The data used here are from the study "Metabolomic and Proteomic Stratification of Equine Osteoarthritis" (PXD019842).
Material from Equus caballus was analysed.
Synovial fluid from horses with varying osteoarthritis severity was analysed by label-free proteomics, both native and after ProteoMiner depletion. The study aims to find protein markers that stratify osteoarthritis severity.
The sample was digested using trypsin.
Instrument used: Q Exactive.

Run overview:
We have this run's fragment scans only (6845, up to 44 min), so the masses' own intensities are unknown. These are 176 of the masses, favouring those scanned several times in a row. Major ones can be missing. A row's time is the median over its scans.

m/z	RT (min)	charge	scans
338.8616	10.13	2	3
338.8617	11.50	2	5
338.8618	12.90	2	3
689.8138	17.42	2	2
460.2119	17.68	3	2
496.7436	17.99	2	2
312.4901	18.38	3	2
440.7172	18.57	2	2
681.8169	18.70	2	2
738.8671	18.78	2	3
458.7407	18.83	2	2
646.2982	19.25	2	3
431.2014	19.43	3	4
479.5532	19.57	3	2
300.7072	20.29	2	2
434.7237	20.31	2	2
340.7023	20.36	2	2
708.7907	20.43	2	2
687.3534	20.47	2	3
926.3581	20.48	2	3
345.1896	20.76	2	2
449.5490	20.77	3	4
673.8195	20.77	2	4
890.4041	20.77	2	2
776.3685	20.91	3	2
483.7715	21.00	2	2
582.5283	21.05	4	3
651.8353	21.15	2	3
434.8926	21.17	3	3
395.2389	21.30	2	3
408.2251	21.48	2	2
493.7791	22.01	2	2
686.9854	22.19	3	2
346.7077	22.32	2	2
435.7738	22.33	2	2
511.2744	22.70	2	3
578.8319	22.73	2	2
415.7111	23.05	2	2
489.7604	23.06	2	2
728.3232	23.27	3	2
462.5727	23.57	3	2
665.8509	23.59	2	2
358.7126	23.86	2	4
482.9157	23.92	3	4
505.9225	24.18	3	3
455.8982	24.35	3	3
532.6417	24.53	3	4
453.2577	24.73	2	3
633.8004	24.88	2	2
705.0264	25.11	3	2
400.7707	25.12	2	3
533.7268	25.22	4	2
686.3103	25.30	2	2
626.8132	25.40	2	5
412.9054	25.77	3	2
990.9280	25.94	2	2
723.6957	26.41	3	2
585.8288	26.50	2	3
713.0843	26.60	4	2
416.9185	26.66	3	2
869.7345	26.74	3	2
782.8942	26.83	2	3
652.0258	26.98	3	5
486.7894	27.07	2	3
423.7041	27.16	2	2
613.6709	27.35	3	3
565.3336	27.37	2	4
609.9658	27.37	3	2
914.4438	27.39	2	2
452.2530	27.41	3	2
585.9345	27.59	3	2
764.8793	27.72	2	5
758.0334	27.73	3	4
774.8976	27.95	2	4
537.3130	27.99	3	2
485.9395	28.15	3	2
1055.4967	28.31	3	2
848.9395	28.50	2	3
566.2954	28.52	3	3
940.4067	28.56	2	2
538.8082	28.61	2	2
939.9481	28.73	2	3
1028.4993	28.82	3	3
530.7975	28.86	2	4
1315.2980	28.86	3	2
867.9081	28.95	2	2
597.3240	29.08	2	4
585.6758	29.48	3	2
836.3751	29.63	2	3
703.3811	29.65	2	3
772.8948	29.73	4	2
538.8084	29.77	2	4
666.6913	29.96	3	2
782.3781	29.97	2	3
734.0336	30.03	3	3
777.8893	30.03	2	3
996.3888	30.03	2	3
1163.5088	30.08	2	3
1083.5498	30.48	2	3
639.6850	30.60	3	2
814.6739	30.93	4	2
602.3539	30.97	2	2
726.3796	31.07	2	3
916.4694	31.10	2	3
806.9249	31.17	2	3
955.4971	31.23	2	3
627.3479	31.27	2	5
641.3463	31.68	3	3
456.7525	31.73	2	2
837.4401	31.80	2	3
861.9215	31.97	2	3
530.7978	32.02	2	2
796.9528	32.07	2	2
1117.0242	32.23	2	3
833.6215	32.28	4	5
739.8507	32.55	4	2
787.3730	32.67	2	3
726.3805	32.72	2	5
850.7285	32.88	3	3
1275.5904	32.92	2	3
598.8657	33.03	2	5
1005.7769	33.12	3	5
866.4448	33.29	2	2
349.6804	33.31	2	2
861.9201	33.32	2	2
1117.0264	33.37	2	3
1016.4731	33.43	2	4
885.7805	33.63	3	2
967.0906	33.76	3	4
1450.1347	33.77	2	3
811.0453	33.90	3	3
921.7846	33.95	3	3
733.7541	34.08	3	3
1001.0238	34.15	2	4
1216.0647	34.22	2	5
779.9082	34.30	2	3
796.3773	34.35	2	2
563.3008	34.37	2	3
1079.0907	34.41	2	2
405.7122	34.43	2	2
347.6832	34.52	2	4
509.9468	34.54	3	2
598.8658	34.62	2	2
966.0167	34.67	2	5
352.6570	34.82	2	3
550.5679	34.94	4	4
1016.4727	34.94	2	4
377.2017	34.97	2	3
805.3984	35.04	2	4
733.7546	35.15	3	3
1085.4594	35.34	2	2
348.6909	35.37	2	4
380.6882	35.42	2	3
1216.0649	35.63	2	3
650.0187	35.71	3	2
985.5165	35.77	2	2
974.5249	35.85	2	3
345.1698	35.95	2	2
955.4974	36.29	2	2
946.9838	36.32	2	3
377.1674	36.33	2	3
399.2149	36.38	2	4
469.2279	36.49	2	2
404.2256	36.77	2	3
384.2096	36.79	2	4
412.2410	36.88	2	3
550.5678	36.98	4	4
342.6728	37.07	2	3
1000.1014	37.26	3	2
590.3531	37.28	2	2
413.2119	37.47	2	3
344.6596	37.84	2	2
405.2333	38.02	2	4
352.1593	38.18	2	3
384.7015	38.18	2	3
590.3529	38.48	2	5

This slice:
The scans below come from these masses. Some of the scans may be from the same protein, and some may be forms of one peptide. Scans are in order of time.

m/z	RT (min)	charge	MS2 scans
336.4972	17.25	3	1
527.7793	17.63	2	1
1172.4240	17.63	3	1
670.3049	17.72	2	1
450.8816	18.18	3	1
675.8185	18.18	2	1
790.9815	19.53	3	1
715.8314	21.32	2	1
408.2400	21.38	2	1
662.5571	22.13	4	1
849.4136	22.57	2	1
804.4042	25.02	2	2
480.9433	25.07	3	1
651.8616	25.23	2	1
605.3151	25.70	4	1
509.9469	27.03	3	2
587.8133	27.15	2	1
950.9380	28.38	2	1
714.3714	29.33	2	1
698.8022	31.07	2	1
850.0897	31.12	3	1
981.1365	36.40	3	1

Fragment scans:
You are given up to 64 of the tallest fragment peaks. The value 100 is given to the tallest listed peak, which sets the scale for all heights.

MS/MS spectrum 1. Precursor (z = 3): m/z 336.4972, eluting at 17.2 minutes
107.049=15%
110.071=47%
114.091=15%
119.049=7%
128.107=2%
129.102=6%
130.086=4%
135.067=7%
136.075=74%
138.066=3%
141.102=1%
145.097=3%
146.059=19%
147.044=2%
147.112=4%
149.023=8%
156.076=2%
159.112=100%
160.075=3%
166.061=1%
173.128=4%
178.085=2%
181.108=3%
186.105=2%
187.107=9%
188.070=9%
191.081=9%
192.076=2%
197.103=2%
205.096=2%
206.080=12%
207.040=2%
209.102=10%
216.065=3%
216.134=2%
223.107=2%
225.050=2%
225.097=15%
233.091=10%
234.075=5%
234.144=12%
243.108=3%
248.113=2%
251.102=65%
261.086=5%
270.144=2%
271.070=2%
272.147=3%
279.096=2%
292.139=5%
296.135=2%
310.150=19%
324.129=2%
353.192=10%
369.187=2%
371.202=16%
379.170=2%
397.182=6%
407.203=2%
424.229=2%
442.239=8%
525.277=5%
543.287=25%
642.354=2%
Possible sequences:
- DYSVTAHSK - 0.99
Annotated peaks: imm H (110.071), y1-H2O (129.102), y1-NH3 (130.086), imm Y (136.075), y1 (147.112), internal SV-CO (159.112), internal AH-CO (181.108), y3 2+ (186.105), internal SV (187.107), internal HS-CO (197.103), internal AH (209.102), y2-H2O (216.134), internal HS (225.097), y2 (234.144), a2 (251.102), b2-H2O (261.086), y5 2+ (272.147), b2 (279.096), internal TAH-H2O (292.139), internal AHS (296.135), internal TAH (310.150), y3-H2O (353.192), y3 (371.202), internal TAHS (397.182), y4-H2O (424.229), y4 (442.239), y5-H2O (525.277), y5 (543.287), y6 (642.354)

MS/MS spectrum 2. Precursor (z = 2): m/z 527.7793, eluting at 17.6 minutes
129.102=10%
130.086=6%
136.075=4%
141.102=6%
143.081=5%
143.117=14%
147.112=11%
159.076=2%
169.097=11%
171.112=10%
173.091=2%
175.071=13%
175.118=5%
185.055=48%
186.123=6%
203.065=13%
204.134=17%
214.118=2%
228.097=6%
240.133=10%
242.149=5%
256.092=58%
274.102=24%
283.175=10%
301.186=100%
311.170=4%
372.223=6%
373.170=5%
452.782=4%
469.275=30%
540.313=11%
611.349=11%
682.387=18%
Possible sequences:
- DSAVAAAPAPGK - 0.99
Annotated peaks: y1-H2O (129.102), y1-NH3 (130.086), internal AP-CO (141.102), internal AA (143.081), internal AV-CO (143.117), y1 (147.112), internal SA (159.076), internal AP (169.097), internal AV (171.112), a2 (175.071), b2-H2O (185.055), y2-H2O (186.123), b2 (203.065), y2 (204.134), internal AAA (214.118), internal AAP (240.133), internal AVA (242.149), b3-H2O (256.092), b3 (274.102), y3-H2O (283.175), y3 (301.186), internal AAAP (311.170), y4 (372.223), b4 (373.170), y5 (469.275), y6 (540.313), y7 (611.349), y8 (682.387)

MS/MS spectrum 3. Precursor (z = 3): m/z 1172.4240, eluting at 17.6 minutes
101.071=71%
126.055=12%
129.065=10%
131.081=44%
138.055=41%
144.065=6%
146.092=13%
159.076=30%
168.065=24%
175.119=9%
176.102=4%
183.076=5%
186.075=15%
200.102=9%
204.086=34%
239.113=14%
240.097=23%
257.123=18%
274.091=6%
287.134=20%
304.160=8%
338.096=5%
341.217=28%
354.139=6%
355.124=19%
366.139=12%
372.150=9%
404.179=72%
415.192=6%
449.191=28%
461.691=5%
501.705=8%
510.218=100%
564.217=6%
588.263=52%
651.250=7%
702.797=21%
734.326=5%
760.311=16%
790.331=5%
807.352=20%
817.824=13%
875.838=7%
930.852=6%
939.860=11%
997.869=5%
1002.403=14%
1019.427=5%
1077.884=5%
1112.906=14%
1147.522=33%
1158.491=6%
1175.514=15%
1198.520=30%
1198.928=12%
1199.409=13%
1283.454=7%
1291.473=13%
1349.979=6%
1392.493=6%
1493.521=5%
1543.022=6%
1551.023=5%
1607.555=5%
Possible sequences:
- SAQQDSDSDGQGDAC[Carbamidomethyl]DEDDDNDGVPDSRDNC[Carbamidomethyl]R - 0.99
Annotated peaks: imm Q (101.071), a2 (131.081), b2 (159.076), y1 (175.119), internal AQ (200.102), internal QQ (257.123), b3 (287.134), internal QQD (372.150), y6 2+ (404.179), b4 (415.192), y3 (449.191), y7 2+ (461.691), y8-NH3 2+ (501.705), y8 2+ (510.218), y4 (564.217), y10 2+ (588.263), y12 2+ (702.797), y13 2+ (760.311), y6 (807.352), y14 2+ (817.824), y16-H2O 2+ (930.852), y16 2+ (939.860), y8-NH3 (1002.403), y8 (1019.427), y19 2+ (1112.906), y10-NH3 (1158.491), y10 (1175.514), y21 2+ (1198.928), b13 (1291.473), y25 2+ (1392.493), y27 2+ (1493.521)

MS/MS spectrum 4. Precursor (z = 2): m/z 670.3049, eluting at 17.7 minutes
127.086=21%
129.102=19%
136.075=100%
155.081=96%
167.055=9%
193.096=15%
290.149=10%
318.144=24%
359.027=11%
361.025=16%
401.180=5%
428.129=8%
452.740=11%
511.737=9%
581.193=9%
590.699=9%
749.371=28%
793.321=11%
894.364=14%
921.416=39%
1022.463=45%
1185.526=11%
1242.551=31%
Possible sequences:
- PGYTGDQTRGC[Carbamidomethyl]K - 0.90
Annotated peaks: a2 (127.086), y1-H2O (129.102), imm Y (136.075), b2 (155.081), a3 (290.149), b3 (318.144), b4-H2O (401.180), y9 2+ (511.737), y6 (749.371), y8 (921.416), y9 (1022.463), y10 (1185.526), y11 (1242.551)

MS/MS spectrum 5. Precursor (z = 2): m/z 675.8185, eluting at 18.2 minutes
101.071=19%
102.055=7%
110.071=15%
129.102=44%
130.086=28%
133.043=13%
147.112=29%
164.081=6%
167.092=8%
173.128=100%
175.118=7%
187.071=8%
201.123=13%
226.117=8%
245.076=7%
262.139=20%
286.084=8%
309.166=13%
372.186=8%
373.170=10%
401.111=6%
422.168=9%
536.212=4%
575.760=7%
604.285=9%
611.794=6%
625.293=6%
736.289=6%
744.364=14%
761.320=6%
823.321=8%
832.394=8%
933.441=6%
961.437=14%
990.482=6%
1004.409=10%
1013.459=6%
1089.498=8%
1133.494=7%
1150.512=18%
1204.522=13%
Possible sequences:
- TVC[Carbamidomethyl]SRVEEQDK - 0.99
Annotated peaks: imm Q (101.071), imm E (102.055), y1-H2O (129.102), y1-NH3 (130.086), imm C(cam) (133.043), y1 (147.112), a2 (173.128), b2 (201.123), y2 (262.139), y3-H2O (372.186), y3-NH3 (373.170), y9 2+ (575.760), b5 (604.285), y10 2+ (625.293), b7 (832.394), a8 (933.441), b8 (961.437), y8 (990.482), b9 (1089.498), y9-NH3 (1133.494), y9 (1150.512), b10 (1204.522)

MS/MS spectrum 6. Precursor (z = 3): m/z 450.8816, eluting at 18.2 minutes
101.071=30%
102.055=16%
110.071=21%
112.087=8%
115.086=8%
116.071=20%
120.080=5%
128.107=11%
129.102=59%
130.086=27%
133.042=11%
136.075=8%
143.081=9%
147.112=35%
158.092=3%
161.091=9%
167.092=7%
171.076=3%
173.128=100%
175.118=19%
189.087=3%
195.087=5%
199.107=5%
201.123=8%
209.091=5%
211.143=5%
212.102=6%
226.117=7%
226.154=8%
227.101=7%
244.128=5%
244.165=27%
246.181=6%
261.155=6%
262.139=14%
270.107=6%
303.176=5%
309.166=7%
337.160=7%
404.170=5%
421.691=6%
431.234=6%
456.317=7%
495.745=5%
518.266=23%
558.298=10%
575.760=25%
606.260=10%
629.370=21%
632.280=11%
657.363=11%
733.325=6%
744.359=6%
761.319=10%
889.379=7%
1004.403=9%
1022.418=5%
Same neutral mass as scan 5, at another charge and at about the same time. Shared peaks include scan 5's b2, y1, y2 and y9 2+.
Possible sequences:
- TVC[Carbamidomethyl]SRVEEQDK - 0.90
Annotated peaks: imm Q (101.071), imm E (102.055), imm R-NH3 (112.087), y1-H2O (129.102), y1-NH3 (130.086), imm C(cam) (133.042), y1 (147.112), a2 (173.128), b2 (201.123), y2-H2O (244.128), y2 (262.139), internal C[Carbamidomethyl]SR (404.170), y8 2+ (495.745), y9 2+ (575.760)

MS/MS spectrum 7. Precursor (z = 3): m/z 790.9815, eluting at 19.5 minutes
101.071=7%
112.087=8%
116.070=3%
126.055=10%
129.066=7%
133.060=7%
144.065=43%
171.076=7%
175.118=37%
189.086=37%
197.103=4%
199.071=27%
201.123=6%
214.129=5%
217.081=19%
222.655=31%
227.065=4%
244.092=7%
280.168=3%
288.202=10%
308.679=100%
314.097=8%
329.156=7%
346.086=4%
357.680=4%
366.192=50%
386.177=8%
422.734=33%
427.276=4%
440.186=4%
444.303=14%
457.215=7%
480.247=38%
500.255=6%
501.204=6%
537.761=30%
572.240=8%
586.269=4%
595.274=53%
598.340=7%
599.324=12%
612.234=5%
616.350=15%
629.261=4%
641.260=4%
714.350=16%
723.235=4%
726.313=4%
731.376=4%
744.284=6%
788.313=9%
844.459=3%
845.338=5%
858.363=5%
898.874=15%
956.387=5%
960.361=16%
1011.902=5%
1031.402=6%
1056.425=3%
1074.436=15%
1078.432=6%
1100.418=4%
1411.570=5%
Possible sequences:
- DTDQDGRGDAC[Trioxidation]DDDIDGDRIR - 0.90
Annotated peaks: imm Q (101.071), imm R-NH3 (112.087), y1 (175.118), a2 (189.086), b2-H2O (199.071), internal GR (214.129), b2 (217.081), y3 2+ (222.655), internal DQ (244.092), y4 2+ (280.168), y2 (288.202), y5 2+ (308.679), b3-H2O (314.097), internal DGR (329.156), internal DDD (346.086), y6-NH3 2+ (357.680), y6 2+ (366.192), internal DGRG (386.177), y7 2+ (422.734), y3-NH3 (427.276), y3 (444.303), internal QDGR (457.215), y8 2+ (480.247), y9 2+ (537.761), y10-H2O 2+ (586.269), y10 2+ (595.274), y5-H2O (598.340), y5-NH3 (599.324), y5 (616.350), y6-NH3 (714.350), y6 (731.376), b7 (788.313), y7 (844.459), b8 (845.338), y16 2+ (898.874), y17 2+ (956.387), b9 (960.361), y18-NH3 2+ (1011.902), b10 (1031.402), y12 (1411.570)

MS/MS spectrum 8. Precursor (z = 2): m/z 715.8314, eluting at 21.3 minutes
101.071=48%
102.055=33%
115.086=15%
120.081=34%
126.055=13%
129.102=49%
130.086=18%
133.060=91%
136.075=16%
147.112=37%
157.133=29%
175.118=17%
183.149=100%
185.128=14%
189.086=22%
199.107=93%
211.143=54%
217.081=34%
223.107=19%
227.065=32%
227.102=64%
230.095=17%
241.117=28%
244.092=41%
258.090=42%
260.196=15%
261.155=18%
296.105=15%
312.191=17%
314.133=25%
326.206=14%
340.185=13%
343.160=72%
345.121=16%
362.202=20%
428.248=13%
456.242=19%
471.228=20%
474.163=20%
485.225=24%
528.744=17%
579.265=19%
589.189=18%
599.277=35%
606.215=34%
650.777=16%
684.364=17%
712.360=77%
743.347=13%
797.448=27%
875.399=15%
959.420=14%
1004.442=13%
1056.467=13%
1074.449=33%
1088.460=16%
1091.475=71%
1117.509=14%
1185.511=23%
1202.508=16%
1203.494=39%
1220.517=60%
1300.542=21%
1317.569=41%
Possible sequences: no confident match

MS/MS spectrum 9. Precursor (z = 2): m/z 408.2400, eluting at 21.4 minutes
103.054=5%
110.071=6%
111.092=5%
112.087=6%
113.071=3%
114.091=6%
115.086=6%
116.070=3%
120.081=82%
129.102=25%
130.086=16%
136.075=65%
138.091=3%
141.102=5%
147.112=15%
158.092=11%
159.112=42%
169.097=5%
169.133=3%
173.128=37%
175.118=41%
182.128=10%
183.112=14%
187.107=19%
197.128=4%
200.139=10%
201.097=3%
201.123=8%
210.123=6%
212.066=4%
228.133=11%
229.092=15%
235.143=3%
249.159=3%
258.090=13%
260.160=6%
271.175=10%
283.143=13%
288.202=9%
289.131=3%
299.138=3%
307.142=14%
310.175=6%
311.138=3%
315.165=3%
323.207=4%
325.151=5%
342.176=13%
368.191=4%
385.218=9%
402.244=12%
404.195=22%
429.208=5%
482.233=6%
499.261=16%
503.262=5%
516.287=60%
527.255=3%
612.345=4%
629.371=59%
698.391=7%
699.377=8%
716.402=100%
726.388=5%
Possible sequences:
- VSLNNLR - 0.99
Annotated peaks: imm R-NH3 (112.087), y1-NH3 (158.092), a2 (159.112), b2-H2O (169.097), internal SL-CO (173.128), y1 (175.118), internal SL-H2O (183.112), b2 (187.107), internal LN-CO (200.139), internal NN-CO (201.097), internal SL (201.123), internal LN (228.133), internal NN (229.092), y2-NH3 (271.175), y2 (288.202), internal SLN (315.165), internal LNN (342.176), y3-NH3 (385.218), y3 (402.244), internal SLNN (429.208), y4-NH3 (499.261), y4 (516.287), y5-NH3 (612.345), y5 (629.371), y6-H2O (698.391), y6-NH3 (699.377), y6 (716.402)

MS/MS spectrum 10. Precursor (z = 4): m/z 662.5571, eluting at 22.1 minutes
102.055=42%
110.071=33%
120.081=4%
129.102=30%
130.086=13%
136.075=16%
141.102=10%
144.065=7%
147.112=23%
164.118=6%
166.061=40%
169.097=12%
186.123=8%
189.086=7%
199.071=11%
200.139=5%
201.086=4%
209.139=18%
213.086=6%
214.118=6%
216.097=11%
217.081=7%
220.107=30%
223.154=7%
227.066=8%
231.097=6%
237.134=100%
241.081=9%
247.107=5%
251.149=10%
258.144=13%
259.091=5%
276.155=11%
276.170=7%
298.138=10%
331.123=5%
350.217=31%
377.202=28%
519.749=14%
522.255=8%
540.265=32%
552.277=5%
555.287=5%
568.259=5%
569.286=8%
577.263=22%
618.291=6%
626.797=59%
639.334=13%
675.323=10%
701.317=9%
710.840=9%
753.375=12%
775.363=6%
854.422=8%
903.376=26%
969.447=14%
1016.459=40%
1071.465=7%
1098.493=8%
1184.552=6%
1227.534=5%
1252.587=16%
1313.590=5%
Possible sequences:
- VHLSDSERNVDPAEEDTNVYTEK - 0.99
Annotated peaks: imm E (102.055), imm H (110.071), y1-H2O (129.102), y1-NH3 (130.086), imm Y (136.075), internal PA-CO (141.102), y1 (147.112), internal PA (169.097), internal NV-CO (186.123), internal SE-CO (189.086), internal SE-H2O (199.071), internal AE (201.086), a2 (209.139), internal DP (213.086), internal NV (214.118), internal TN (216.097), internal SE (217.081), internal HL-CO (223.154), internal TE (231.097), b2 (237.134), internal EE-H2O (241.081), internal HL (251.149), y2-H2O (258.144), internal EE (259.091), y2 (276.155), internal PAE (298.138), internal DTN (331.123), b3 (350.217), y3 (377.202), b9 2+ (519.749), y4-H2O (522.255), y4 (540.265), b5 (552.277), b10 2+ (569.286), b11 2+ (626.797), y5 (639.334), b12 2+ (675.323), b13 2+ (710.840), y6 (753.375), b14 2+ (775.363), y7 (854.422), y8 (969.447), y9 (1098.493), y10 (1227.534), b11 (1252.587)

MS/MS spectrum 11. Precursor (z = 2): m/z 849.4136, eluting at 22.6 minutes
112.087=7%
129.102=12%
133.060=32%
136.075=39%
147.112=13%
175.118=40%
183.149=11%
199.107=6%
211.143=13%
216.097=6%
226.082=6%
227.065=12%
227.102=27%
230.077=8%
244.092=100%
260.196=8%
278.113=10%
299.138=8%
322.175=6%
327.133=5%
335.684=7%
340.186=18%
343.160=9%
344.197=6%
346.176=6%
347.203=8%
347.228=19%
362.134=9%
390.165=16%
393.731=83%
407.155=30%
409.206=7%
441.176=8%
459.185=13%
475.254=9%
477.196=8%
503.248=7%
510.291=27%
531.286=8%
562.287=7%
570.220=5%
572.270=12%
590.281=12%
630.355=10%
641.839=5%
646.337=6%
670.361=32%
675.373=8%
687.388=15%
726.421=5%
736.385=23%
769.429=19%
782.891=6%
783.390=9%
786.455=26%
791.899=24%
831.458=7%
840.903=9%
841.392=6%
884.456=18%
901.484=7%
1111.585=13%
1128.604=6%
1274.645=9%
Possible sequences:
- DQYYNIDVPSRTAR - 0.99
Annotated peaks: imm R-NH3 (112.087), imm Y (136.075), y1 (175.118), a2 (216.097), b2-H2O (226.082), b2-NH3 (227.065), b2 (244.092), internal YN (278.113), internal YY-CO (299.138), internal YY (327.133), internal NID (343.160), y3 (347.203), y7 2+ (393.731), b3 (407.155), internal YYN (441.176), b4 (570.220), y11 2+ (646.337), y6-NH3 (670.361), y6 (687.388), y7-NH3 (769.429), y13-H2O 2+ (782.891), y13-NH3 2+ (783.390), y7 (786.455), y13 2+ (791.899), precursor-NH3 2+ (840.903), y8-NH3 (884.456), y8 (901.484), y10-NH3 (1111.585), y10 (1128.604), y11-NH3 (1274.645)

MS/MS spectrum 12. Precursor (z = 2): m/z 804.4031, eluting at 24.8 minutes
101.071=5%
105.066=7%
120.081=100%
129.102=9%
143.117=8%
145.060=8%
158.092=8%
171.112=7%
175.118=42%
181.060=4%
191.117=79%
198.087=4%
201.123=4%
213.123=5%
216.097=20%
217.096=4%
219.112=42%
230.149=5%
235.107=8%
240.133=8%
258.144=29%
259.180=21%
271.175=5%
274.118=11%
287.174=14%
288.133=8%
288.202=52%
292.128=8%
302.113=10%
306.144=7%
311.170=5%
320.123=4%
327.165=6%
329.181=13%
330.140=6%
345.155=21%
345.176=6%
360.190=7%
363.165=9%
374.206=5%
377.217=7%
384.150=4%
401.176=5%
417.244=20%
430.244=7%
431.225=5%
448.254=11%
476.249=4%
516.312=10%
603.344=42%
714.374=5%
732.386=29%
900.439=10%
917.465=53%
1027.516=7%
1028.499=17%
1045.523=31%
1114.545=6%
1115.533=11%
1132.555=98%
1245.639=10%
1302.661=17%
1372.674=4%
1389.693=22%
Possible sequences:
- AFSGLSQNAESVELR - 0.99
Annotated peaks: imm Q (101.071), imm F (120.081), internal GL-CO (143.117), internal SG (145.060), y1-NH3 (158.092), internal GL (171.112), y1 (175.118), a2 (191.117), internal SQ-H2O (198.087), internal LS (201.123), internal SQ (216.097), internal FS-H2O (217.096), b2 (219.112), internal FS (235.107), internal SGL-H2O (240.133), internal SGL (258.144), y2-NH3 (271.175), internal FSG-H2O (274.118), b3-H2O (288.133), y2 (288.202), internal FSG (292.128), b3 (306.144), internal LSQ-H2O (311.170), internal LSQ (329.181), internal SQN (330.140), b4-H2O (345.155), internal SGLS (345.176), b4 (363.165), internal SQNA (401.176), y3 (417.244), a5 (448.254), b5 (476.249), y4 (516.312), y5 (603.344), y6-H2O (714.374), y6 (732.386), y8-NH3 (900.439), y8 (917.465), y9-H2O (1027.516), y9-NH3 (1028.499), y9 (1045.523), y10-H2O (1114.545), y10-NH3 (1115.533), y10 (1132.555), y11 (1245.639), y12 (1302.661), y13-NH3 (1372.674), y13 (1389.693)

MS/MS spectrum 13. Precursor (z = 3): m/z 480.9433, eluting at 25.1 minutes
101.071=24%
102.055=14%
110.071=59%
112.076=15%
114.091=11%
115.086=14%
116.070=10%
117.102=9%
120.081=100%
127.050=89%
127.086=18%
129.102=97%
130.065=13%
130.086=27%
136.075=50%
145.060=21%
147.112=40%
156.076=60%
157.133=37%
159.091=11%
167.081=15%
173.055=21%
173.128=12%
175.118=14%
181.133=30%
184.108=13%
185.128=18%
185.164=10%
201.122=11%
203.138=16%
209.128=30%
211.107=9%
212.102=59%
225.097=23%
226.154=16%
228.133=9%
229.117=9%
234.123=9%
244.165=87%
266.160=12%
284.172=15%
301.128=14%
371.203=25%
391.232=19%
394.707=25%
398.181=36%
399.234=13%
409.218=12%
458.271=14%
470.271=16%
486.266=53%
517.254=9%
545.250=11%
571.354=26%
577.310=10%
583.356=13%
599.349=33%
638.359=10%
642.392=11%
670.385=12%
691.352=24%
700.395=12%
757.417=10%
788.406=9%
Possible sequences:
- RLESIASTLVSHK - 0.99
Annotated peaks: imm E (102.055), imm H (110.071), b2-NH3 2+ (127.086), y1-H2O (129.102), y1-NH3 (130.086), y1 (147.112), y2-H2O (266.160), y2 (284.172), y3 (371.203), b3 (399.234), a4 (458.271), y4 (470.271), b4 (486.266), a5 (571.354), y11-H2O 2+ (577.310), y5 (583.356), b5 (599.349), a6 (642.392), b6 (670.385), b7 (757.417)

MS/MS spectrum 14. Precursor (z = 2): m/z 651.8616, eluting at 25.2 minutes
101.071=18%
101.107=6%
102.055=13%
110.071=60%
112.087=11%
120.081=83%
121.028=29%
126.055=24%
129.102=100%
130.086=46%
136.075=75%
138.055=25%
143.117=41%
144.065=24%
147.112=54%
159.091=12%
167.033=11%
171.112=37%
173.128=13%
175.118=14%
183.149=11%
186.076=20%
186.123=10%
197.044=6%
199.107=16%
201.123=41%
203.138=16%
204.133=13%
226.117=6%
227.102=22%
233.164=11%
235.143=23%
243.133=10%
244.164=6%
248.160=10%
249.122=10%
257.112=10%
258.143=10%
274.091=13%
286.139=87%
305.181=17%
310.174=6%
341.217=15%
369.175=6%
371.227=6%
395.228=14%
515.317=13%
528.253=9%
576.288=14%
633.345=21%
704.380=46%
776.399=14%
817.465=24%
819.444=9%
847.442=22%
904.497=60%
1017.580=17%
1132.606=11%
Possible sequences:
- VADISLASWGRK - 0.98
Annotated peaks: imm K (101.107), imm R-NH3 (112.087), y1-H2O (129.102), y1-NH3 (130.086), a2 (143.117), y1 (147.112), imm W (159.091), b2 (171.112), a3 (258.143), b3 (286.139), y5 (633.345), y6 (704.380), y7 (817.465), y8 (904.497), y9 (1017.580), y10 (1132.606)

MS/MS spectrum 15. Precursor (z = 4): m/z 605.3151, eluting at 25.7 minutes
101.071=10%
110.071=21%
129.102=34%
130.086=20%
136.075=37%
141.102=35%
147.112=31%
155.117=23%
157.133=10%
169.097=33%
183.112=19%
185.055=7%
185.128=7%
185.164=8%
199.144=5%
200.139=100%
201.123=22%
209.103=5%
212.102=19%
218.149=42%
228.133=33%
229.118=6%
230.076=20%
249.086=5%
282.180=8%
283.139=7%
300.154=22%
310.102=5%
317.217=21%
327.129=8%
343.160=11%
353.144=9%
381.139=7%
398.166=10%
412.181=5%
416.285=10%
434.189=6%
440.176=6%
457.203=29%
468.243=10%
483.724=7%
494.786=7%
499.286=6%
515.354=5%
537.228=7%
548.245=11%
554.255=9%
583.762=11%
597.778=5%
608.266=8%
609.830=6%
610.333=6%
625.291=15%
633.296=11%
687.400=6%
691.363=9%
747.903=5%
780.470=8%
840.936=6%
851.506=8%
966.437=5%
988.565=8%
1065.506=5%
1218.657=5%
Possible sequences:
- NIDNPAIADIYTEHAHQVVVAK - 0.99
Annotated peaks: imm Q (101.071), imm H (110.071), y1-H2O (129.102), y1-NH3 (130.086), imm Y (136.075), internal PA-CO (141.102), y1 (147.112), internal AI-CO (157.133), internal PA (169.097), internal AI (185.128), internal VV (199.144), a2 (200.139), y2-NH3 (201.123), internal HA (209.103), internal NP (212.102), y2 (218.149), b2 (228.133), internal ID (229.118), internal DN (230.076), internal PAI (282.180), internal NPA (283.139), internal IAD (300.154), y3 (317.217), internal DNP (327.129), b3 (343.160), internal DNPA (398.166), y4 (416.285), b4-NH3 (440.176), b4 (457.203), internal PAIAD (468.243), y9 2+ (494.786), y5 (515.354), b5-NH3 (537.228), b5 (554.255), b6-NH3 (608.266), y11 2+ (609.830), y11 2+ iso1 (610.333), b6 (625.291), y12 2+ (691.363), y13 2+ (747.903), y7 (780.470), y15 2+ (840.936), y8 (851.506), y9 (988.565), y11 (1218.657)

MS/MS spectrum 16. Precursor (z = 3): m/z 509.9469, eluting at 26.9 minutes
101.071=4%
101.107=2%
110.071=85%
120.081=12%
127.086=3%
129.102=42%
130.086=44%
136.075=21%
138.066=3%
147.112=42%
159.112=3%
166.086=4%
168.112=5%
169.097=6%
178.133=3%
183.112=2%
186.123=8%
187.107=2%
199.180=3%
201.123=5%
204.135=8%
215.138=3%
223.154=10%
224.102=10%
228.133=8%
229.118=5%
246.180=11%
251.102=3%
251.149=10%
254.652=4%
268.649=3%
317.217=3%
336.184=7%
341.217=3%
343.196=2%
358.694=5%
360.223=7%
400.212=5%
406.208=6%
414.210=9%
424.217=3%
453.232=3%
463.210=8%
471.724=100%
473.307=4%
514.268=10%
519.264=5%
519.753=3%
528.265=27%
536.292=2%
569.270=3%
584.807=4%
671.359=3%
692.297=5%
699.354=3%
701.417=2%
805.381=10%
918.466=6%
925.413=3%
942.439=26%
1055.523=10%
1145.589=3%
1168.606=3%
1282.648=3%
Possible sequences:
- HLREYQDLLNVK - 0.99
Annotated peaks: imm Q (101.071), imm K (101.107), imm H (110.071), y1-H2O (129.102), y1-NH3 (130.086), imm Y (136.075), y1 (147.112), internal DL-CO (201.123), a2 (223.154), internal LN (228.133), internal DL (229.118), y2 (246.180), b2 (251.149), b4 2+ (268.649), internal LLN (341.217), y3-NH3 (343.196), y3 (360.223), b6 2+ (414.210), b7-NH3 2+ (463.210), b7 2+ (471.724), y4 (473.307), b4-NH3 (519.264), b8-NH3 2+ (519.753), b8 2+ (528.265), b4 (536.292), b9 2+ (584.807), a5 (671.359), b5 (699.354), y6 (701.417), b7-NH3 (925.413), b7 (942.439), b8 (1055.523), b9 (1168.606), b10 (1282.648)

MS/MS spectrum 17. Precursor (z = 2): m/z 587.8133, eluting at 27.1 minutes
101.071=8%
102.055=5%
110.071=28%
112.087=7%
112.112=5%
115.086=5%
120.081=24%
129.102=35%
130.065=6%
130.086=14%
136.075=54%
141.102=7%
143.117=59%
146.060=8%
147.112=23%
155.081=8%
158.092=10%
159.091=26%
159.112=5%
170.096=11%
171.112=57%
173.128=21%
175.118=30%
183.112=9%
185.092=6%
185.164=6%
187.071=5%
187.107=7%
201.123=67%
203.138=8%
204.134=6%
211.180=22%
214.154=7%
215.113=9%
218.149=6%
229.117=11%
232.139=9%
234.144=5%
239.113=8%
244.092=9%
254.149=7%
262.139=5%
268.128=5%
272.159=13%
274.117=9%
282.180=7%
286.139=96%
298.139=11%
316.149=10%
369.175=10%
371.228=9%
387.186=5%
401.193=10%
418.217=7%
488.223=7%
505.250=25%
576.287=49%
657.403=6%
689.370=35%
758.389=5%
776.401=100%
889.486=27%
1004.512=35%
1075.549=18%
Relative to scan 14, the neutral mass is about 128.10 Da lighter. Shared peaks include that scan's b2 and b3. Moved by the same mass: that scan's y5 to 505.250 (y4 here), y6 to 576.287 (y5 here), y7 to 689.370 (y6 here), y8 to 776.401 (y7 here), y9 to 889.486 (y8 here).
Possible sequences:
- VADISLASWGR - 0.99
Annotated peaks: imm R-NH3 (112.087), a2 (143.117), y1-NH3 (158.092), imm W (159.091), b2 (171.112), internal IS-CO (173.128), y1 (175.118), internal IS-H2O (183.112), internal AD (187.071), internal IS (201.123), y2-NH3 (215.113), internal DI (229.117), y2 (232.139), internal SLA-H2O (254.149), b3-H2O (268.128), internal SLA (272.159), internal SW (274.117), b3 (286.139), internal DIS-H2O (298.139), internal DIS (316.149), internal ADIS (387.186), y3-NH3 (401.193), y3 (418.217), y4-NH3 (488.223), y4 (505.250), y5 (576.287), y6 (689.370), y7-H2O (758.389), y7 (776.401), y8 (889.486), y9 (1004.512), y10 (1075.549)

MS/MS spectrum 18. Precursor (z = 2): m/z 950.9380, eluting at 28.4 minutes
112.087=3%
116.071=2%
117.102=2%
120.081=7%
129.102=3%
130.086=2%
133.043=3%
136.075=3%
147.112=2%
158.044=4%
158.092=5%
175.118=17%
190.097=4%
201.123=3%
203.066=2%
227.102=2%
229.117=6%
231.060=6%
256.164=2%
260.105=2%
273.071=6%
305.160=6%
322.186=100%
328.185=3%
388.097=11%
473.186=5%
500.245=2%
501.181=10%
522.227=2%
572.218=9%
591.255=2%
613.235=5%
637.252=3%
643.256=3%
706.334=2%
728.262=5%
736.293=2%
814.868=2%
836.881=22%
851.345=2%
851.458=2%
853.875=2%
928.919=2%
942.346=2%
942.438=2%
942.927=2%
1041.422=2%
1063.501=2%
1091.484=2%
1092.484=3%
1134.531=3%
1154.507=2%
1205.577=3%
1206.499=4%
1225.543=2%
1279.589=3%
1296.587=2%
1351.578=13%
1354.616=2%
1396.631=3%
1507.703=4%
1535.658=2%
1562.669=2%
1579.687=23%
Possible sequences:
- IDVC[Carbamidomethyl]PENAEVTLTDFR with a sodium ion in place of a proton (+21.982 Da) (unlocalised) - 0.40
Annotated peaks: imm R-NH3 (112.087), imm F (120.081), imm C(cam) (133.043), y1-NH3 (158.092), y1 (175.118), a2 (201.123), b2 (229.117), internal VC[Carbamidomethyl] (260.105), y2-NH3 (305.160), y2 (322.186), b3 (328.185), b6 (736.293), y14 2+ (836.881), y7 (851.458), y12-NH3 (1396.631), b14-NH3 (1562.669), b14 (1579.687)

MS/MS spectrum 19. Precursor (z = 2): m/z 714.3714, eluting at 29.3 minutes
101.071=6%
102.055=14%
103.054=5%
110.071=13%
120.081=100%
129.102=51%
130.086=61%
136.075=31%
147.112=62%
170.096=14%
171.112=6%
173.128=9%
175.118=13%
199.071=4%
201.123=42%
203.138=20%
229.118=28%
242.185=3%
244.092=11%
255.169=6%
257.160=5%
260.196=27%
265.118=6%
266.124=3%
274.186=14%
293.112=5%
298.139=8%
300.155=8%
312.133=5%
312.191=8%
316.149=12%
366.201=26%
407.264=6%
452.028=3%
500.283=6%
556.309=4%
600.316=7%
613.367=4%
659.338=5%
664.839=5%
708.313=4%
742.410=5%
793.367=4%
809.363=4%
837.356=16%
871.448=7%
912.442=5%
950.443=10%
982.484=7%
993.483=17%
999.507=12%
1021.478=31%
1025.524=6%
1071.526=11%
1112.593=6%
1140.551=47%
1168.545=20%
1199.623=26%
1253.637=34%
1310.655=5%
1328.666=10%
Possible sequences:
- VESLQEEIAFLK + a sodium ion in place of a proton (+21.982 Da) (site open) - 0.90
Annotated peaks: imm Q (101.071), imm E (102.055), imm F (120.081), y1-H2O (129.102), y1-NH3 (130.086), y1 (147.112), a2 (201.123), b2 (229.118), y2-H2O (242.185), y2 (260.196), internal E[Cation:Na]I (265.118), b3-H2O (298.139), b3 (316.149), y3 (407.264), y10 2+ (600.316), y11 2+ (664.839), y6 (742.410), a7 (809.363), b7 (837.356), y7 (871.448), b8 (950.443), y8-NH3 (982.484), a9 (993.483), y8 (999.507), b9 (1021.478), y9 (1112.593), a10 (1140.551), b10 (1168.545), y10 (1199.623), y11-H2O (1310.655), y11 (1328.666)

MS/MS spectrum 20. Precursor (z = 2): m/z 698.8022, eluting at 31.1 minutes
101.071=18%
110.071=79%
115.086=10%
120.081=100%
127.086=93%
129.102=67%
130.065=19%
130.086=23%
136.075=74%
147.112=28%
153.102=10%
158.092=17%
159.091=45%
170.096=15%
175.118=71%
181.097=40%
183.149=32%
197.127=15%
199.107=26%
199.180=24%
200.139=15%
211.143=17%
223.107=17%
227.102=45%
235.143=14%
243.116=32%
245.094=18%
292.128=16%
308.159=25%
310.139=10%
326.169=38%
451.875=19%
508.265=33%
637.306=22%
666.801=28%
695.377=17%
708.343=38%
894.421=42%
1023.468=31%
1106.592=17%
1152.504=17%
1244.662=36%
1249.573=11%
Possible sequences:
- M[Oxidation]PEEWAEWFR - 0.99
Annotated peaks: imm F (120.081), y1-NH3 (158.092), imm W (159.091), y1 (175.118), b2-CH4SO (181.097), b2 (245.094), b3-CH4SO (310.139), y3 (508.265), y4 (637.306), precursor-CH4SO 2+ (666.801), y5 (708.343), y6 (894.421), y7 (1023.468), y8 (1152.504)

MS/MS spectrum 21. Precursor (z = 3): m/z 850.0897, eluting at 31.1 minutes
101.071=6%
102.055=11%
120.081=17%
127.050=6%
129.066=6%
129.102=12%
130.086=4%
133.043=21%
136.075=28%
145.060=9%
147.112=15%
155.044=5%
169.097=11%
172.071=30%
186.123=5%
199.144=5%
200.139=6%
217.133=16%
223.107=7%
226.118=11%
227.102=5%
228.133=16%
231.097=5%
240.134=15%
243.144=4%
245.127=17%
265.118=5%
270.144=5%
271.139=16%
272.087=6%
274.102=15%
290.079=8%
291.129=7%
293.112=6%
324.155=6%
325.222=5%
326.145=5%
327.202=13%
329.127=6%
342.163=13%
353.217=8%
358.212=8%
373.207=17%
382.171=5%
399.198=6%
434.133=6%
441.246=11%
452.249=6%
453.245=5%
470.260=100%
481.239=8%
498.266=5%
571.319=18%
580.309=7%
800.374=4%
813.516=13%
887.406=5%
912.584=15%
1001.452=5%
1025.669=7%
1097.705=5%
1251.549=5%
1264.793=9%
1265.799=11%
Possible sequences:
- GNVQVVIPFLTESYNSSQDPPEK - 0.99
Annotated peaks: imm Q (101.071), imm E (102.055), imm F (120.081), y1-H2O (129.102), y1-NH3 (130.086), imm Y (136.075), y1 (147.112), b2-NH3 (155.044), b2 (172.071), internal VV (199.144), internal VQ-CO (200.139), internal PF-CO (217.133), internal PE (227.102), internal VQ (228.133), internal TE (231.097), a3 (243.144), internal PF (245.127), b3 (271.139), internal PPE (324.155), internal VQV (327.202), internal IPF (358.212), y3 (373.207), b4-NH3 (382.171), b4 (399.198), internal NVQV (441.246), y4-H2O (452.249), y4 (470.260), b5-NH3 (481.239), b5 (498.266), b6-NH3 (580.309), y7 (800.374), y8 (887.406), y9 (1001.452), y11 (1251.549)

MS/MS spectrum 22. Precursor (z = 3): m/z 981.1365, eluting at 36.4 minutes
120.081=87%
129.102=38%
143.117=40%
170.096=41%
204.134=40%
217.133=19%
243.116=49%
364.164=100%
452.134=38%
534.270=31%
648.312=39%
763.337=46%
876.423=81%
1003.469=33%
Possible sequences:
- VADSSPFAVELLLSDDC[Carbamidomethyl]FVLDNGLC[Carbamidomethyl]GK - 0.90
Annotated peaks: imm F (120.081), y1-H2O (129.102), a2 (143.117), y2 (204.134), y3 (364.164), y5 (534.270), y6 (648.312), y7 (763.337), y8 (876.423), b10 (1003.469)

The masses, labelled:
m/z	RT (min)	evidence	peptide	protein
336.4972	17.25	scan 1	DYSVTAHSK	LDHA
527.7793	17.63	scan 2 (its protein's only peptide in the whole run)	DSAVAAAPAPGK	ARHGAP17 (rests on one peptide)
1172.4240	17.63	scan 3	SAQQDSDSDGQGDAC[Carbamidomethyl]DEDDDNDGVPDSRDNC[Carbamidomethyl]R	COMP
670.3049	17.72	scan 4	PGYTGDQTRGC[Carbamidomethyl]K	THBS4
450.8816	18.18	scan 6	TVC[Carbamidomethyl]SRVEEQDK	COL14A1
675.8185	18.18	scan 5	TVC[Carbamidomethyl]SRVEEQDK	COL14A1
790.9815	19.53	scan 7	DTDQDGRGDAC[Trioxidation]DDDIDGDRIR	COMP
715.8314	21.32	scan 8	not assigned	-
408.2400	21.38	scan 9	VSLNNLR	Ig-like domain-containing protein (A0A3Q2HJE2)
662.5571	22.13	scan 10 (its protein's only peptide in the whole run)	VHLSDSERNVDPAEEDTNVYTEK	SDC2 (rests on one peptide)
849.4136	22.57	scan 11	DQYYNIDVPSRTAR	SMB domain-containing protein (F6VTD3)
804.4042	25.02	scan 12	AFSGLSQNAESVELR	THBS4
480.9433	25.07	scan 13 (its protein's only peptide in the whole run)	RLESIASTLVSHK	ANKFY1 (rests on one peptide)
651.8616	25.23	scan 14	VADISLASWGRK	Adenosylhomocysteinase (F6VIG9)
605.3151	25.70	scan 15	NIDNPAIADIYTEHAHQVVVAK	WDR1
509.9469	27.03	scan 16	HLREYQDLLNVK	VIM
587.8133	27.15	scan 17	VADISLASWGR	Adenosylhomocysteinase (F6VIG9)
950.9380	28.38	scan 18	IDVC[Carbamidomethyl]PENAEVTLTDFR and a sodium ion in place of a proton (+21.982 Da), position not fixed by the fragments (only a guess)	THBS4, if the peptide is right
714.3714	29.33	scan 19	VESLQEEIAFLK, carrying a sodium ion in place of a proton (+21.982 Da) at an undetermined site	VIM
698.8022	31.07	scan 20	M[Oxidation]PEEWAEWFR	HSPB1
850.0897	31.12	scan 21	GNVQVVIPFLTESYNSSQDPPEK	UBA1
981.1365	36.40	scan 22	VADSSPFAVELLLSDDC[Carbamidomethyl]FVLDNGLC[Carbamidomethyl]GK	CAPG

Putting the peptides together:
- Scans 3 and 7: 2 peptides of Cartilage oligomeric matrix protein (COMP, F6U3D3). These scans cover residues 365-385 and 458-489 of its 761 residues.
- Scans 4 and 12: 2 peptides of Thrombospondin-4 (THBS4, F7E0P3). These scans cover residues 159-173 and 408-419 of its 961 residues. Scan 18 may belong here too.
- Scans 14 and 17: 2 peptides of Adenosylhomocysteinase (F6VIG9). These scans cover residues 9-20 of its 421 residues.
- Scans 16 and 19: 2 peptides of Vimentin (VIM, A0A3Q2HXD5). These scans cover residues 215-226 and 370-381 of its 457 residues.